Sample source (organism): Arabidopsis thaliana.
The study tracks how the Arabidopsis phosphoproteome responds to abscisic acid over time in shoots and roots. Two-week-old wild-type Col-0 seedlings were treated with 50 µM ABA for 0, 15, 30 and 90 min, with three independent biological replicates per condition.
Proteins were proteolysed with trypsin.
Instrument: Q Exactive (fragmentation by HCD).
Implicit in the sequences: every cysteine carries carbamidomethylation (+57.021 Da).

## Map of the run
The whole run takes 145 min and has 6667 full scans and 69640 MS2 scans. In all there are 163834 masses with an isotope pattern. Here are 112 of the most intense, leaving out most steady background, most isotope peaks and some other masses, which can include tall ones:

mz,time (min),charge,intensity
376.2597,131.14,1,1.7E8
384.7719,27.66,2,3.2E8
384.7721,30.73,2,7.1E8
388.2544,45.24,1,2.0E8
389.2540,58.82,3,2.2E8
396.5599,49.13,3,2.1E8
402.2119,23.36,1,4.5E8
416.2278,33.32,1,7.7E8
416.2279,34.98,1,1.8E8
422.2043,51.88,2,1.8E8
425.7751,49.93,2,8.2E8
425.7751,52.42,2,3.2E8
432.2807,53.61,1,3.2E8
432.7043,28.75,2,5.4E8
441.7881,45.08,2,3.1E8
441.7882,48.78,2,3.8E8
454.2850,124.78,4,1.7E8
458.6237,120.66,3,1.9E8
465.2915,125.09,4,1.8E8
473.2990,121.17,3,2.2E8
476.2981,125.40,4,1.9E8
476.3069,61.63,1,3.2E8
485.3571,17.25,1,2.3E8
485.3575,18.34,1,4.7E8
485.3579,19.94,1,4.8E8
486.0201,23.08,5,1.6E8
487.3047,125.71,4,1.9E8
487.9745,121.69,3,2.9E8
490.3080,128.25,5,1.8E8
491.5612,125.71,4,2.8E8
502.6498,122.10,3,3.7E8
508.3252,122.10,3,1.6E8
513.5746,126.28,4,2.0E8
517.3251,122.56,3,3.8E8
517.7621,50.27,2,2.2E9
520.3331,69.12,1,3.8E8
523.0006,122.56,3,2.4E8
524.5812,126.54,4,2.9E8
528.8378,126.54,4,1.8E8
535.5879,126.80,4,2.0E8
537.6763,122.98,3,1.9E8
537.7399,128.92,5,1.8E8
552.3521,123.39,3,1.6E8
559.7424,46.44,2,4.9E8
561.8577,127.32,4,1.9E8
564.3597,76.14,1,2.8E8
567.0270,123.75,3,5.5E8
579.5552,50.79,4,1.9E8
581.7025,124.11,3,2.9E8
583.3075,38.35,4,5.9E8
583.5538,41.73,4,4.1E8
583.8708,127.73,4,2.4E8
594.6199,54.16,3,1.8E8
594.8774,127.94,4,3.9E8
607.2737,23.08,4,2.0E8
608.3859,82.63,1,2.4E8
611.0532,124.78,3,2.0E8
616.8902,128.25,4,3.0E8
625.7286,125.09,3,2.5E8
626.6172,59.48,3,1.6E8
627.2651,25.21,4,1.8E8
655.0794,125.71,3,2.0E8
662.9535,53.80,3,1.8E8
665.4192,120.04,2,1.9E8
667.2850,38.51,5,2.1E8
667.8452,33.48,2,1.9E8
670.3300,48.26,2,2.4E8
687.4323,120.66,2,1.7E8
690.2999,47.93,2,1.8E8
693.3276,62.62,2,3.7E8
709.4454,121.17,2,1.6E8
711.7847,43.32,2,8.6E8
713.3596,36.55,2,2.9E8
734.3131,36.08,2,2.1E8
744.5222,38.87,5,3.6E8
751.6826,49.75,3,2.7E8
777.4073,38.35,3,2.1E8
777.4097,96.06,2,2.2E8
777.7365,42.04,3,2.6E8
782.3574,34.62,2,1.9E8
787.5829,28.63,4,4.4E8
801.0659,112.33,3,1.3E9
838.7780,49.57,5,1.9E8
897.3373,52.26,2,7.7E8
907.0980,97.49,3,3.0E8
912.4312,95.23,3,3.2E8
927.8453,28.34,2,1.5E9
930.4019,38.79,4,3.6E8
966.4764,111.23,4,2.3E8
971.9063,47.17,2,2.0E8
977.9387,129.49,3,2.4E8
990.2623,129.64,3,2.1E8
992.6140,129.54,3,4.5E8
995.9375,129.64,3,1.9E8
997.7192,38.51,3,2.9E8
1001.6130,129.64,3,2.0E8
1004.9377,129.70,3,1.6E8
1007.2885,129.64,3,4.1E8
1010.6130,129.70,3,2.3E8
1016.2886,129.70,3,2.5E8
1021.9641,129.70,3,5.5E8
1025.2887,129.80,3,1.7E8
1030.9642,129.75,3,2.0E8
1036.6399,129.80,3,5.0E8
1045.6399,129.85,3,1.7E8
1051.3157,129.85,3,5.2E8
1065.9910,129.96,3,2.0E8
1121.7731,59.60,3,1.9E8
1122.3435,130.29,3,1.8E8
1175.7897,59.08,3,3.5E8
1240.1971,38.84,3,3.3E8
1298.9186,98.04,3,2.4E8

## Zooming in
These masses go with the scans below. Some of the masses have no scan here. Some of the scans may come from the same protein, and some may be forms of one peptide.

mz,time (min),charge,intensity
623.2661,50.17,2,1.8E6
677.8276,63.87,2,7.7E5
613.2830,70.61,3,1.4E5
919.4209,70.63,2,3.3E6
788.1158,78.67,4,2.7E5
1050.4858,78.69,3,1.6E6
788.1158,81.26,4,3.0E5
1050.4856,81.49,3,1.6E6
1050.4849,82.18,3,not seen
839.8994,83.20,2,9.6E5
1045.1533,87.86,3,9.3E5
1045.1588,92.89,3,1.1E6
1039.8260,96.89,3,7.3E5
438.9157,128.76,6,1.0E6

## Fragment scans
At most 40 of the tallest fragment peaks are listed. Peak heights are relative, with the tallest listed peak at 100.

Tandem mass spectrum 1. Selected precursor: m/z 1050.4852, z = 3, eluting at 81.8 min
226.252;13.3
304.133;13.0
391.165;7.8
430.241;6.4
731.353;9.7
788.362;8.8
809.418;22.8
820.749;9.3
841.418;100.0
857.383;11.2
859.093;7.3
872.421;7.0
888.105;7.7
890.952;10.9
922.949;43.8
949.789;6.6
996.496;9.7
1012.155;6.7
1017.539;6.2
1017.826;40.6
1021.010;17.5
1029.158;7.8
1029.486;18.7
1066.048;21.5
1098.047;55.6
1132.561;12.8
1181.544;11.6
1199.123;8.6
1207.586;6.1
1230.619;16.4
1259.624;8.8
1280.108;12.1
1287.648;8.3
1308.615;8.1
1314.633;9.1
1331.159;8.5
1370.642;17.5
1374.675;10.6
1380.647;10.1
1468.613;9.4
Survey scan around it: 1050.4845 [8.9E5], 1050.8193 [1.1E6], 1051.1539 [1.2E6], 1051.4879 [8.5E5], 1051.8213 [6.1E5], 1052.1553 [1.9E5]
Peak identities:
430.241 → y(4)
731.353 → y(7)
1314.633 → y(14)
841.418 → y(18)++
922.949 → y(19)++
1021.010 → y(21)++
1098.047 → y(23)++
1181.544 → y(24)++
304.133 → b(3)
391.165 → b(4)
788.362 → b(9)
1468.613 → b(15)
809.418 → y(18)-CH4SO++
890.952 → y(19)-CH4SO++
1066.048 → y(23)-CH4SO++
1132.561 → y(24)-H3PO4++
1230.619 → y(26)-H3PO4++
1287.648 → y(28)-H3PO4++
1331.159 → y(29)-H3PO4++
1374.675 → y(30)-H3PO4++
857.383 → b(10)-H3PO4
1207.586 → b(14)-H3PO4
1370.642 → b(15)-H3PO4
1017.826 → precursor-H3PO4+++
1029.158 → precursor-CH4SO+++
1029.486 → precursor-CH4SO+++ M+1
Top candidate: GM(+15.99)VSSGGPVS(+79.97)PGPVYPGGRPGAGGLMPGM(+15.99)PGTR (strong, 85%); GM(+15.99)VSSGGPVS(+79.97)PGPVYPGGRPGAGGLM(+15.99)PGMPGTR (very weak, 5%)
The doubt is over which residue is modified.
Source protein: Eukaryotic translation initiation factor isoform 4G-1 (EIF(ISO)4G1, Q93ZT6)

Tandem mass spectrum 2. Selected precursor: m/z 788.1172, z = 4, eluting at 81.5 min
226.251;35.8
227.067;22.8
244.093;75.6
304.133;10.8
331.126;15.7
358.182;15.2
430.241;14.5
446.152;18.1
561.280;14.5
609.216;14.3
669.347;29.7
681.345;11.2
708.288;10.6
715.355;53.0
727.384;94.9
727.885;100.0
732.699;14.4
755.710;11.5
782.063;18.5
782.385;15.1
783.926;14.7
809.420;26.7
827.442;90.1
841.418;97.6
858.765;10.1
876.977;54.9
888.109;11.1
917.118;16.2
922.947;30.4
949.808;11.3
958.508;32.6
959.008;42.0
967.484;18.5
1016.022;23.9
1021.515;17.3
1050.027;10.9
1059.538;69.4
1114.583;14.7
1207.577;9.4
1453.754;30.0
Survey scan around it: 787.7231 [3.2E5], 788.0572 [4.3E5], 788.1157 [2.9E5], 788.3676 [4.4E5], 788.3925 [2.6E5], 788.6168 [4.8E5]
Peak identities:
430.241 → y(4)
561.280 → y(5)
715.355 → y(7)
358.182 → y(7)++
841.418 → y(18)++
922.947 → y(19)++
304.133 → b(3)
809.420 → y(18)-CH4SO++
1207.577 → b(14)-H3PO4
Top candidate: GM(+15.99)VSSGGPVS(+79.97)PGPVYPGGRPGAGGLM(+15.99)PGMPGTR (weak, 45%); GM(+15.99)VS(+79.97)SGGPVSPGPVYPGGRPGAGGLM(+15.99)PGMPGTR (very weak, 5%); GM(+15.99)VSS(+79.97)GGPVSPGPVYPGGRPGAGGLM(+15.99)PGMPGTR (very weak, 5%)
The doubt is over which residue is modified.
Source protein: Eukaryotic translation initiation factor isoform 4G-1 (EIF(ISO)4G1, Q93ZT6), if the peptide is right
Further peaks fit a co-eluting peptide: DQSDYVSIPIEGPYKPPHYR (3+), giving b(2) 244.093, b(3) 331.126, b(4) 446.152, b(5) 609.216, y(5) 669.347, b(6) 708.288, y(9) 1114.583, y(12) 1453.754

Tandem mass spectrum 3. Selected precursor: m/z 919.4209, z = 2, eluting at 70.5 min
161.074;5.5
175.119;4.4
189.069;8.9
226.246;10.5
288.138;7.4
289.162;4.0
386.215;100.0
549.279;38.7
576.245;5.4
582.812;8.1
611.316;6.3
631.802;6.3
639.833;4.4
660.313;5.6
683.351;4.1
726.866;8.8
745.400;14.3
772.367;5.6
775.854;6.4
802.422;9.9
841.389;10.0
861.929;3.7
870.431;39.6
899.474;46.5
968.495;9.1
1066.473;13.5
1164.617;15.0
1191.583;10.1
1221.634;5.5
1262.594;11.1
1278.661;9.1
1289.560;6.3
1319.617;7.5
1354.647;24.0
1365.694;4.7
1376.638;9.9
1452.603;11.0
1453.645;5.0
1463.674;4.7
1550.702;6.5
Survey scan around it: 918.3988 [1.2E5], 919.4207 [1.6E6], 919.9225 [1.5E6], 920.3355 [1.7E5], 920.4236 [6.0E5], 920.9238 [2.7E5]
Peak identities:
175.119 → y(1)
289.162 → y(3)
386.215 → y(4)
549.279 → y(5)
745.400 → y(7)
802.422 → y(8)
899.474 → y(9)
1066.473 → y(10)
1262.594 → y(12)
631.802 → y(12)++
1319.617 → y(13)
660.313 → y(13)++
1376.638 → y(14)
1463.674 → y(15)
1550.702 → y(16)
775.854 → y(16)++
189.069 → b(2)
288.138 → b(3)
576.245 → b(7)
772.367 → b(9)
1289.560 → b(14)
968.495 → y(10)-H3PO4
1164.617 → y(12)-H3PO4
582.812 → y(12)-H3PO4++
1221.634 → y(13)-H3PO4
1278.661 → y(14)-H3PO4
639.833 → y(14)-H3PO4++
1365.694 → y(15)-H3PO4
683.351 → y(15)-H3PO4++
726.866 → y(16)-H3PO4++
841.389 → b(10)-H3PO4
1191.583 → b(14)-H3PO4
1354.647 → b(15)-H3PO4
161.074 → a(2)
870.431 → precursor-H3PO4++
611.316 → int PGPVYP
Top candidate: GMVSSGGPVS(+79.97)PGPVYPGGR (very strong, 99%)
Source protein: Eukaryotic translation initiation factor isoform 4G-1 (EIF(ISO)4G1, Q93ZT6)

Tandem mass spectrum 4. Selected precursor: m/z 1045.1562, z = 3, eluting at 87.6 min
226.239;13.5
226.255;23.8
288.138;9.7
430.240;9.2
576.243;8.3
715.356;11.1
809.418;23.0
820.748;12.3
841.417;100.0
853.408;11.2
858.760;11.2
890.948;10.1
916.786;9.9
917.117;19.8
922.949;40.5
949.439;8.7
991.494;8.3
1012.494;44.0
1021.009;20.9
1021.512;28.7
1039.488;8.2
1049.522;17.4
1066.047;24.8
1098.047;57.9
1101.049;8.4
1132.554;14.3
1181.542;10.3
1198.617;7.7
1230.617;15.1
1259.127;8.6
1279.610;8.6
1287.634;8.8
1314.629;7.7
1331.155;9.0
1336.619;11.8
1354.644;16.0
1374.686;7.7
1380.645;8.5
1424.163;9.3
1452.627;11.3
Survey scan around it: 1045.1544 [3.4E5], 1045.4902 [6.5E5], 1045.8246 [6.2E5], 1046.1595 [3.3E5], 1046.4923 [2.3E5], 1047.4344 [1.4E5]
Against scan 1, the neutral mass is about 15.99 Da lighter. Shared peaks include that scan's y(4), y(14), y(18)++, y(19)++, y(21)++, y(23)++ and y(24)++. Moved by the same mass: scan 1's b(3) to 288.138, b(15) to 1452.627, y(7) to 715.356.
Peak identities:
430.240 → y(4)
715.356 → y(7)
1314.629 → y(14)
841.417 → y(18)++
922.949 → y(19)++
1021.009 → y(21)++
1049.522 → y(22)++
1098.047 → y(23)++
1181.542 → y(24)++
1279.610 → y(26)++
1336.619 → y(28)++
949.439 → y(30)+++
288.138 → b(3)
576.243 → b(7)
1452.627 → b(15)
809.418 → y(18)-CH4SO++
890.948 → y(19)-CH4SO++
1066.047 → y(23)-CH4SO++
1132.554 → y(24)-H3PO4++
1230.617 → y(26)-H3PO4++
1259.127 → y(27)-H3PO4++
1287.634 → y(28)-H3PO4++
1331.155 → y(29)-H3PO4++
1354.644 → b(15)-H3PO4
1380.645 → b(31)-H3PO4++
1012.494 → precursor-H3PO4+++
1021.512 → y(21)++ M+1
Top candidate: GMVSSGGPVS(+79.97)PGPVYPGGRPGAGGLM(+15.99)PGMPGTR (strong, 85%)
Source protein: Eukaryotic translation initiation factor isoform 4G-1 (EIF(ISO)4G1, Q93ZT6)

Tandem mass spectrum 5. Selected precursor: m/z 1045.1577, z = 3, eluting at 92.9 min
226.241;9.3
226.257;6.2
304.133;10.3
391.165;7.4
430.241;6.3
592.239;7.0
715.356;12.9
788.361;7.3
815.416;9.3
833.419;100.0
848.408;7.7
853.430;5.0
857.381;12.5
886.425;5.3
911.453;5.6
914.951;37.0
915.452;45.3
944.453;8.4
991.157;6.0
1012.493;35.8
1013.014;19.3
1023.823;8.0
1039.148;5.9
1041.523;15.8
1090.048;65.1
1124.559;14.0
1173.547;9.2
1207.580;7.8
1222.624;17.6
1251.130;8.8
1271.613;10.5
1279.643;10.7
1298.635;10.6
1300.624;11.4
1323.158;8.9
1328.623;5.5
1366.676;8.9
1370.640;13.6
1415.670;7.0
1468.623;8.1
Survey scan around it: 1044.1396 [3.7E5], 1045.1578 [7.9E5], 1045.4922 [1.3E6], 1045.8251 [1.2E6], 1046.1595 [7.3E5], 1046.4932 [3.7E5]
Compared with scan 1, the neutral mass is about 15.98 Da lighter. The peaks in common include scan 1's b(3), b(4), b(9), b(15) and y(4). Moved by the same mass, divided by the ion's charge: scan 1's y(7) to 715.356, y(14) to 1298.635, y(18)++ to 833.419, y(19)++ to 914.951, y(21)++ to 1013.014.
Peak identities:
430.241 → y(4)
715.356 → y(7)
1298.635 → y(14)
833.419 → y(18)++
914.951 → y(19)++
1013.014 → y(21)++
1041.523 → y(22)++
1090.048 → y(23)++
1173.547 → y(24)++
1271.613 → y(26)++
1328.623 → y(28)++
1415.670 → y(30)++
304.133 → b(3)
391.165 → b(4)
592.239 → b(7)
788.361 → b(9)
1468.623 → b(15)
1124.559 → y(24)-H3PO4++
1222.624 → y(26)-H3PO4++
1251.130 → y(27)-H3PO4++
1279.643 → y(28)-H3PO4++
1323.158 → y(29)-H3PO4++
1366.676 → y(30)-H3PO4++
857.381 → b(10)-H3PO4
1207.580 → b(14)-H3PO4
1370.640 → b(15)-H3PO4
1012.493 → precursor-H3PO4+++
1023.823 → precursor-CH4SO+++
1039.148 → precursor-H2O+++
915.452 → y(19)++ M+1
Top candidate: GM(+15.99)VSSGGPVS(+79.97)PGPVYPGGRPGAGGLMPGMPGTR (strong, 90%)
Source protein: Eukaryotic translation initiation factor isoform 4G-1 (EIF(ISO)4G1, Q93ZT6)

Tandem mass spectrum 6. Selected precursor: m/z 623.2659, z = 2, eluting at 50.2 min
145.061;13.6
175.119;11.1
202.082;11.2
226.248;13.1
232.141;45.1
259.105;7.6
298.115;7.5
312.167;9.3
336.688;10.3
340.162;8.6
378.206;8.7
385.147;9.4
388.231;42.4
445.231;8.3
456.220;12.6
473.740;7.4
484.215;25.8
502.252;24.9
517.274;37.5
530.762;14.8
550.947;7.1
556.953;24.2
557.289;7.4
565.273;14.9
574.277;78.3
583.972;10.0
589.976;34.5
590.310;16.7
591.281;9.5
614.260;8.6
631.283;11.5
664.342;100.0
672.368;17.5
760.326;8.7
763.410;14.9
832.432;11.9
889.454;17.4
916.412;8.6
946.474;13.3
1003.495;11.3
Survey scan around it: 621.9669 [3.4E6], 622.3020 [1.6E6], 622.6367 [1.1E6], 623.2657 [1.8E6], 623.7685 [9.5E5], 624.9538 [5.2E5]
Peak identities:
175.119 → y(1)
232.141 → y(2)
388.231 → y(4)
517.274 → y(5)
664.342 → y(6)
763.410 → y(7)
145.061 → b(2)
202.082 → b(3)
259.105 → b(4)
832.432 → y(8)-H3PO4
889.454 → y(9)-H3PO4
445.231 → y(9)-H3PO4++
946.474 → y(10)-H3PO4
473.740 → y(10)-H3PO4++
1003.495 → y(11)-H3PO4
502.252 → y(11)-H3PO4++
530.762 → y(12)-H3PO4++
298.115 → b(5)-H2O
385.147 → b(6)-H3PO4
484.215 → b(7)-H3PO4
631.283 → b(8)-H3PO4
760.326 → b(9)-H3PO4
916.412 → b(11)-H3PO4
574.277 → precursor-H3PO4++
614.260 → precursor-H2O++
Top candidate: SGGGGS(+79.97)VFEGVGR (very strong, 99%)
Source protein: Protein S40-5 (S40-5, Q9SAA7)

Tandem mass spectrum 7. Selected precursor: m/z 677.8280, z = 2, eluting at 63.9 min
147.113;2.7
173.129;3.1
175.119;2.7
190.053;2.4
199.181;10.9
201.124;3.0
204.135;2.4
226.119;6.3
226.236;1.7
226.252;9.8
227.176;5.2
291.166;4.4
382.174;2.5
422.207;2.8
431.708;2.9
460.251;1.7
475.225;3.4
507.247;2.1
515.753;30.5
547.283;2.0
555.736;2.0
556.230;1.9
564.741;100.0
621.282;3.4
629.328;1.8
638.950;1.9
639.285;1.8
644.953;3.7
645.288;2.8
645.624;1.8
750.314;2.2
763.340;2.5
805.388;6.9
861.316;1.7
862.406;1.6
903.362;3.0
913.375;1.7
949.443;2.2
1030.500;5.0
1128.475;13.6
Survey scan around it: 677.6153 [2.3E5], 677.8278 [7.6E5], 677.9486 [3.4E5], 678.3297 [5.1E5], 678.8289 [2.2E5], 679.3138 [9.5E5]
Peak identities:
147.113 → y(1)
204.135 → y(2)
291.166 → y(3)
422.207 → y(4)
903.362 → y(9)
1128.475 → y(11)
564.741 → y(11)++
621.282 → y(12)++
227.176 → b(2)
763.340 → b(7)
805.388 → y(9)-H3PO4
1030.500 → y(11)-H3PO4
515.753 → y(11)-H3PO4++
555.736 → y(11)-H2O++
556.230 → y(11)-NH3++
199.181 → a(2)
226.119 → int PQ
Top candidate: LLPQGS(+79.97)SGIMSGK (weak, 60%); LLPQGSS(+79.97)GIMSGK (weak, 40%)
The doubt is over which residue is modified.
Source protein: Eukaryotic translation initiation factor isoform 4G-1 (EIF(ISO)4G1, Q93ZT6)

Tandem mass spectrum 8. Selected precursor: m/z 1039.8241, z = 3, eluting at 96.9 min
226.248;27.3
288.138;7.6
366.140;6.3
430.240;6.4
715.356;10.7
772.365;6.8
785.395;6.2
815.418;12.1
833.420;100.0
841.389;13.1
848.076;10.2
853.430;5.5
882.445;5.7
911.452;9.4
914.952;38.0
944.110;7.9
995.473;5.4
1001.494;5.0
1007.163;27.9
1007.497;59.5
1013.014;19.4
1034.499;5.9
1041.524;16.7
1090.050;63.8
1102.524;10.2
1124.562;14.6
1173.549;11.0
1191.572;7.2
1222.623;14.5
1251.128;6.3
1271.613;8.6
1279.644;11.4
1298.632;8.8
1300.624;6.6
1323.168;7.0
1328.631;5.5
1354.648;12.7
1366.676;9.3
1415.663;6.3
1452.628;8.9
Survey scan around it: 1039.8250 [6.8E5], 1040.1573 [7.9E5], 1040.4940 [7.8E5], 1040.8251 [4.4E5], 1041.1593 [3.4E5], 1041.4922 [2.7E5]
Compared with scan 4, the neutral mass is about 16.00 Da lighter. Recurring here: scan 4's b(3), b(15), y(4) and y(7). Shifted by that mass, divided by the ion's charge: scan 4's y(14) to 1298.632, y(18)++ to 833.420, y(19)++ to 914.952, y(21)++ to 1013.014, y(22)++ to 1041.524.
Peak identities:
430.240 → y(4)
715.356 → y(7)
1298.632 → y(14)
833.420 → y(18)++
914.952 → y(19)++
1013.014 → y(21)++
1041.524 → y(22)++
1090.050 → y(23)++
1173.549 → y(24)++
1271.613 → y(26)++
1328.631 → y(28)++
1415.663 → y(30)++
944.110 → y(30)+++
288.138 → b(3)
772.365 → b(9)
1452.628 → b(15)
1124.562 → y(24)-H3PO4++
1222.623 → y(26)-H3PO4++
1251.128 → y(27)-H3PO4++
1279.644 → y(28)-H3PO4++
1323.168 → y(29)-H3PO4++
1366.676 → y(30)-H3PO4++
841.389 → b(10)-H3PO4
1354.648 → b(15)-H3PO4
1007.163 → precursor-H3PO4+++
1007.497 → precursor-H3PO4+++ M+1
Top candidate: GMVSSGGPVS(+79.97)PGPVYPGGRPGAGGLMPGMPGTR (strong, 90%)
Source protein: Eukaryotic translation initiation factor isoform 4G-1 (EIF(ISO)4G1, Q93ZT6)

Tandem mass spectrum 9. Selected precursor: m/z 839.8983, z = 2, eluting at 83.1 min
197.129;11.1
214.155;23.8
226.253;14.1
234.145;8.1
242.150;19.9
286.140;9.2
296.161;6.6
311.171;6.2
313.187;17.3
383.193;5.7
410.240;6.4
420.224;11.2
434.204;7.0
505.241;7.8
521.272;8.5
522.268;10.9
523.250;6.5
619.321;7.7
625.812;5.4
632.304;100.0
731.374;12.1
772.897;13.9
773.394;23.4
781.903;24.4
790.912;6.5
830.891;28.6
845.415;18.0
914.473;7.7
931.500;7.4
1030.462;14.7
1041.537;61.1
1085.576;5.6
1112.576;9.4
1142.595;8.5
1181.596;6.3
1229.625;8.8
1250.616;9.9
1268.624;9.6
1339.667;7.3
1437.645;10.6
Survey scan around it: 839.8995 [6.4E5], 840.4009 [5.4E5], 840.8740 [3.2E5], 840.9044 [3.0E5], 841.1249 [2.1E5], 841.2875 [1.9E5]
Peak identities:
234.145 → y(2)
420.224 → y(3)
632.304 → y(5)
731.374 → y(6)
845.415 → y(7)
1041.537 → y(9)
521.272 → y(9)++
1112.576 → y(10)
1437.645 → y(13)
242.150 → b(2)
313.187 → b(3)
1181.596 → y(11)-H3PO4
1268.624 → y(12)-H3PO4
1339.667 → y(13)-H3PO4
296.161 → b(3)-NH3
383.193 → b(4)-NH3
1030.462 → b(10)-NH3
214.155 → a(2)
790.912 → precursor-H3PO4++
830.891 → precursor-H2O++
197.129 → int PV
311.171 → int PVN
410.240 → int PVNV
Top candidate: QLASS(+79.97)APVNVPDWSK (very strong, 98%)
Source protein: Protein S40-5 (S40-5, Q9SAA7)

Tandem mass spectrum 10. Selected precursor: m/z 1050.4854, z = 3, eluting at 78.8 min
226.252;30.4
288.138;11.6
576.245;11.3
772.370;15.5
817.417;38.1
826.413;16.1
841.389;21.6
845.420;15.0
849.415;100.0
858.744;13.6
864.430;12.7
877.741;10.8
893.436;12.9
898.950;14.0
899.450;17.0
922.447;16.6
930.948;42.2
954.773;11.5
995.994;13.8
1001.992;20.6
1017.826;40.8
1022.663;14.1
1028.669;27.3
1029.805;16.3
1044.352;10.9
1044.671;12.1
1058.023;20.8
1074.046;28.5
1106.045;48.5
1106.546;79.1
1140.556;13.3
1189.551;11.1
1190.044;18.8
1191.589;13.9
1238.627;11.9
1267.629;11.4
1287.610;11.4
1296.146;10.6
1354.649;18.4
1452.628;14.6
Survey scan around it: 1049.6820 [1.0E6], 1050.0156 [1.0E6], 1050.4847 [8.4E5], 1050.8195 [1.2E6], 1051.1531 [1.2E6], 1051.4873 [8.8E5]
Against scan 4, the neutral mass is about 15.99 Da heavier. Recurring here: that scan's b(3), b(7) and b(15). Shifted by that mass, divided by the ion's charge: scan 4's y(18)++ to 849.415, y(19)++ to 930.948, y(23)++ to 1106.045, y(24)++ to 1189.551, y(26)++ to 1287.610.
Peak identities:
849.415 → y(18)++
930.948 → y(19)++
1106.045 → y(23)++
1189.551 → y(24)++
1287.610 → y(26)++
954.773 → y(30)+++
288.138 → b(3)
576.245 → b(7)
772.370 → b(9)
1452.628 → b(15)
817.417 → y(18)-CH4SO++
898.950 → y(19)-CH4SO++
1074.046 → y(23)-CH4SO++
1140.556 → y(24)-H3PO4++
1238.627 → y(26)-H3PO4++
841.389 → b(10)-H3PO4
1191.589 → b(14)-H3PO4
1354.649 → b(15)-H3PO4
1017.826 → precursor-H3PO4+++
899.450 → y(19)-CH4SO++ M+1
1106.546 → y(23)++ M+1
1190.044 → y(24)++ M+1
Top candidate: GMVSSGGPVS(+79.97)PGPVYPGGRPGAGGLM(+15.99)PGM(+15.99)PGTR (weak, 60%)
Source protein: Eukaryotic translation initiation factor isoform 4G-1 (EIF(ISO)4G1, Q93ZT6), if the peptide is right

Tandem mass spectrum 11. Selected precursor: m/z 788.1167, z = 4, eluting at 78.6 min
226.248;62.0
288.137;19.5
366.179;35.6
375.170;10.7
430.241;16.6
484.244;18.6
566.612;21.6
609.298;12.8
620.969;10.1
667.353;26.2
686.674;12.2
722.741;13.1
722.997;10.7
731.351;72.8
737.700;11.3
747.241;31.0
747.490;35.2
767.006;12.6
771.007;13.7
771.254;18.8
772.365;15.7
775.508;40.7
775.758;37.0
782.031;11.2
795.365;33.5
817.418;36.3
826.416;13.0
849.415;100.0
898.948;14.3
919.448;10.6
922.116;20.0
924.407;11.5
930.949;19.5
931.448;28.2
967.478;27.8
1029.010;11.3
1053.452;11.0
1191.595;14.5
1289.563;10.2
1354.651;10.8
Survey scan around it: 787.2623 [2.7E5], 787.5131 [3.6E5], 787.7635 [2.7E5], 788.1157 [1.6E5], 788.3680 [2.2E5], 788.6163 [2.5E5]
Against scan 4, the neutral mass is about 15.99 Da heavier. Shared peaks include that scan's b(3) and y(4). Moved by the same mass, divided by the ion's charge: scan 4's y(7) to 731.351, y(18)++ to 849.415, y(19)++ to 930.949, y(21)++ to 1029.010.
Peak identities:
430.241 → y(4)
731.351 → y(7)
366.179 → y(7)++
849.415 → y(18)++
566.612 → y(18)+++
930.949 → y(19)++
620.969 → y(19)+++
1029.010 → y(21)++
737.700 → y(23)+++
288.137 → b(3)
375.170 → b(4)
772.365 → b(9)
1289.563 → b(14)
667.353 → y(7)-CH4SO
817.418 → y(18)-CH4SO++
898.948 → y(19)-CH4SO++
1191.595 → b(14)-H3PO4
1354.651 → b(15)-H3PO4
931.448 → y(19)++ M+1
Top candidate: GMVSSGGPVS(+79.97)PGPVYPGGRPGAGGLM(+15.99)PGM(+15.99)PGTR (strong, 85%)
Source protein: Eukaryotic translation initiation factor isoform 4G-1 (EIF(ISO)4G1, Q93ZT6)

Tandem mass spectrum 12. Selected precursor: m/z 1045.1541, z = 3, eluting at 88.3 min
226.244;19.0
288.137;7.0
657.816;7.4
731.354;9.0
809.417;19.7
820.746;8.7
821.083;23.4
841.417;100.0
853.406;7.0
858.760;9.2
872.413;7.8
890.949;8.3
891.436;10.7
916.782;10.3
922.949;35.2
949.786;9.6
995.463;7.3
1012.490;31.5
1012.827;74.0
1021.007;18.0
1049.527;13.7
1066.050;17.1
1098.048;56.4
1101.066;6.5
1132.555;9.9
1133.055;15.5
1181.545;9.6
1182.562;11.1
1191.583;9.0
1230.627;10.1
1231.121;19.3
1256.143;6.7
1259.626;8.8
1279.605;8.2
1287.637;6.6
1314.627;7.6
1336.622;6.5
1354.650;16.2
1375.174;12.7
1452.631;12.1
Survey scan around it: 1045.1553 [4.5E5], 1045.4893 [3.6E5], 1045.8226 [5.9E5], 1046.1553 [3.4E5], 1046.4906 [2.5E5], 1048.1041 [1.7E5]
Same precursor as scan 4. A modification may sit on another residue here, which would move the fragments between the two sites. The peaks in common include scan 4's y(18)++, y(19)++, y(21)++, y(22)++, y(23)++, y(24)++, y(26)++ and y(28)++.
Peak identities:
731.354 → y(7)
1314.627 → y(14)
657.816 → y(14)++
841.417 → y(18)++
922.949 → y(19)++
1021.007 → y(21)++
1049.527 → y(22)++
1098.048 → y(23)++
1181.545 → y(24)++
1279.605 → y(26)++
1336.622 → y(28)++
288.137 → b(3)
1452.631 → b(15)
809.417 → y(18)-CH4SO++
890.949 → y(19)-CH4SO++
1066.050 → y(23)-CH4SO++
1132.555 → y(24)-H3PO4++
1230.627 → y(26)-H3PO4++
1287.637 → y(28)-H3PO4++
995.463 → b(12)-H3PO4
1191.583 → b(14)-H3PO4
1354.650 → b(15)-H3PO4
1012.490 → precursor-H3PO4+++
1012.827 → precursor-H3PO4+++ M+1
1133.055 → y(24)-H3PO4++ M+1
1231.121 → y(26)-H3PO4++ M+1
Top candidate: GMVSSGGPVS(+79.97)PGPVYPGGRPGAGGLMPGM(+15.99)PGTR (moderate, 80%); GMVSSGGPVS(+79.97)PGPVYPGGRPGAGGLM(+15.99)PGMPGTR (very weak, 5%)
The doubt is over which residue is modified.
Source protein: Eukaryotic translation initiation factor isoform 4G-1 (EIF(ISO)4G1, Q93ZT6)

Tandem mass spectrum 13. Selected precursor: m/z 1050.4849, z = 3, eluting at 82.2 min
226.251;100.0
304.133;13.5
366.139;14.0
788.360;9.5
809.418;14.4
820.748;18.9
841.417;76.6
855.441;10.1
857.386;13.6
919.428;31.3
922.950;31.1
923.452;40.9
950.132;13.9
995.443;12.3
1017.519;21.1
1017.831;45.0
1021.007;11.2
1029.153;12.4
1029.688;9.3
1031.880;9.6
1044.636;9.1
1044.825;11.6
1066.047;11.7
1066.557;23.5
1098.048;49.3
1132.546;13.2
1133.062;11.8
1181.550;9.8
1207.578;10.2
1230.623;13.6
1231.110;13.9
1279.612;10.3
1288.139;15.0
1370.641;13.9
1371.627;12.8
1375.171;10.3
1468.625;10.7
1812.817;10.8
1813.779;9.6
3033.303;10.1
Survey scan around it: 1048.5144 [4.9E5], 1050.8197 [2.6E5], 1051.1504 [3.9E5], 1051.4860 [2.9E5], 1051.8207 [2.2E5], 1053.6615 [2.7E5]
The same precursor as scan 1 and at about the same time. A modification may sit on another residue here, which would move the fragments between the two sites. Recurring here: scan 1's b(3), b(9), b(15), y(18)++, y(19)++, y(21)++, y(23)++ and y(24)++.
Peak identities:
841.417 → y(18)++
922.950 → y(19)++
1021.007 → y(21)++
1098.048 → y(23)++
1181.550 → y(24)++
1279.612 → y(26)++
304.133 → b(3)
788.360 → b(9)
1468.625 → b(15)
995.443 → b(21)++
809.418 → y(18)-CH4SO++
1066.047 → y(23)-CH4SO++
1132.546 → y(24)-H3PO4++
1230.623 → y(26)-H3PO4++
1371.627 → y(29)-NH3++
857.386 → b(10)-H3PO4
1207.578 → b(14)-H3PO4
1370.641 → b(15)-H3PO4
1017.831 → precursor-H3PO4+++
1029.153 → precursor-CH4SO+++
1044.825 → precursor-NH3+++
923.452 → y(19)++ M+1
1066.557 → y(23)-CH4SO++ M+1
Top candidate: GM(+15.99)VSSGGPVS(+79.97)PGPVYPGGRPGAGGLM(+15.99)PGMPGTR (weak, 55%); GM(+15.99)VSSGGPVS(+79.97)PGPVYPGGRPGAGGLMPGM(+15.99)PGTR (very weak, 35%)
The doubt is over which residue is modified.
Source protein: Eukaryotic translation initiation factor isoform 4G-1 (EIF(ISO)4G1, Q93ZT6)

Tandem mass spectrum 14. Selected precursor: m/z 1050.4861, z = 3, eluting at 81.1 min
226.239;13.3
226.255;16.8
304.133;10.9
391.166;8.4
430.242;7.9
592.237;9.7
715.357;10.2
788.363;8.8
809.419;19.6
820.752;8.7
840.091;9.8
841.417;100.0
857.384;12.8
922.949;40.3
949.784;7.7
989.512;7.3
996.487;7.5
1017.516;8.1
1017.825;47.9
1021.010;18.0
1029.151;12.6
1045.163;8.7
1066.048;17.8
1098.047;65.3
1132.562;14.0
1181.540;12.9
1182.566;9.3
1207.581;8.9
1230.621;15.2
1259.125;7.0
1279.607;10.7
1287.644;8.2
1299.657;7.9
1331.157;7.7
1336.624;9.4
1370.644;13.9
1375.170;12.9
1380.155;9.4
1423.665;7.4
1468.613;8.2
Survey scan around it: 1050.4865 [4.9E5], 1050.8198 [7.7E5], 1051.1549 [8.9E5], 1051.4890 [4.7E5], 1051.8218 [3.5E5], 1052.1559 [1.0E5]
Same precursor as scan 1. A modification may sit on another residue here, which would move the fragments between the two sites. Shared peaks include scan 1's b(9), b(15), y(4), y(18)++, y(19)++, y(21)++, y(23)++ and y(24)++.
Peak identities:
430.242 → y(4)
715.357 → y(7)
841.417 → y(18)++
922.949 → y(19)++
1021.010 → y(21)++
1098.047 → y(23)++
1181.540 → y(24)++
1279.607 → y(26)++
1336.624 → y(28)++
1380.155 → y(29)++
1423.665 → y(30)++
304.133 → b(3)
391.166 → b(4)
592.237 → b(7)
788.363 → b(9)
1468.613 → b(15)
809.419 → y(18)-CH4SO++
1066.048 → y(23)-CH4SO++
1132.562 → y(24)-H3PO4++
1230.621 → y(26)-H3PO4++
1259.125 → y(27)-H3PO4++
1287.644 → y(28)-H3PO4++
1331.157 → y(29)-H3PO4++
857.384 → b(10)-H3PO4
1207.581 → b(14)-H3PO4
1370.644 → b(15)-H3PO4
1017.825 → precursor-H3PO4+++
1029.151 → precursor-CH4SO+++
Top candidate: GM(+15.99)VSSGGPVS(+79.97)PGPVYPGGRPGAGGLM(+15.99)PGMPGTR (strong, 85%)
Source protein: Eukaryotic translation initiation factor isoform 4G-1 (EIF(ISO)4G1, Q93ZT6)

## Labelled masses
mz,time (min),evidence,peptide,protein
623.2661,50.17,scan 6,SGGGGS(+79.97)VFEGVGR,S40-5
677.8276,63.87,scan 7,LLPQGS(+79.97)SGIMSGK (site uncertain),EIF(ISO)4G1
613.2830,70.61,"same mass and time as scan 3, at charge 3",GMVSSGGPVS(+79.97)PGPVYPGGR,EIF(ISO)4G1
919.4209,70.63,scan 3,GMVSSGGPVS(+79.97)PGPVYPGGR,EIF(ISO)4G1
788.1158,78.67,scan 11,GMVSSGGPVS(+79.97)PGPVYPGGRPGAGGLM(+15.99)PGM(+15.99)PGTR,EIF(ISO)4G1
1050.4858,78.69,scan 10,GMVSSGGPVS(+79.97)PGPVYPGGRPGAGGLM(+15.99)PGM(+15.99)PGTR (uncertain),"EIF(ISO)4G1, if the peptide is right"
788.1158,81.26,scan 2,GM(+15.99)VSSGGPVS(+79.97)PGPVYPGGRPGAGGLM(+15.99)PGMPGTR (only a guess),"EIF(ISO)4G1, if the peptide is right"
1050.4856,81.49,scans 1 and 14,GM(+15.99)VSSGGPVS(+79.97)PGPVYPGGRPGAGGLM(+15.99)PGMPGTR,EIF(ISO)4G1
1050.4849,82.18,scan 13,GM(+15.99)VSSGGPVS(+79.97)PGPVYPGGRPGAGGLM(+15.99)PGMPGTR (site uncertain),EIF(ISO)4G1
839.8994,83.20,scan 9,QLASS(+79.97)APVNVPDWSK,S40-5
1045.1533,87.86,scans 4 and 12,GMVSSGGPVS(+79.97)PGPVYPGGRPGAGGLM(+15.99)PGMPGTR,EIF(ISO)4G1
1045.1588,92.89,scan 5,GM(+15.99)VSSGGPVS(+79.97)PGPVYPGGRPGAGGLMPGMPGTR,EIF(ISO)4G1
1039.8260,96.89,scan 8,GMVSSGGPVS(+79.97)PGPVYPGGRPGAGGLMPGMPGTR,EIF(ISO)4G1
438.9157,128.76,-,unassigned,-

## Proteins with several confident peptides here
- Scans 1, 3, 4, 5, 7, 8, 11, 12, 13 and 14: 3 peptides of Eukaryotic translation initiation factor isoform 4G-1 (EIF(ISO)4G1, Q93ZT6). These scans cover residues 478-510 and 555-567 of its 780 residues. Scans 2 and 10 may belong here too.
- Scans 6 and 9: 2 peptides of Protein S40-5 (S40-5, Q9SAA7). These scans cover residues 111-125 and 167-179 of its 201 residues.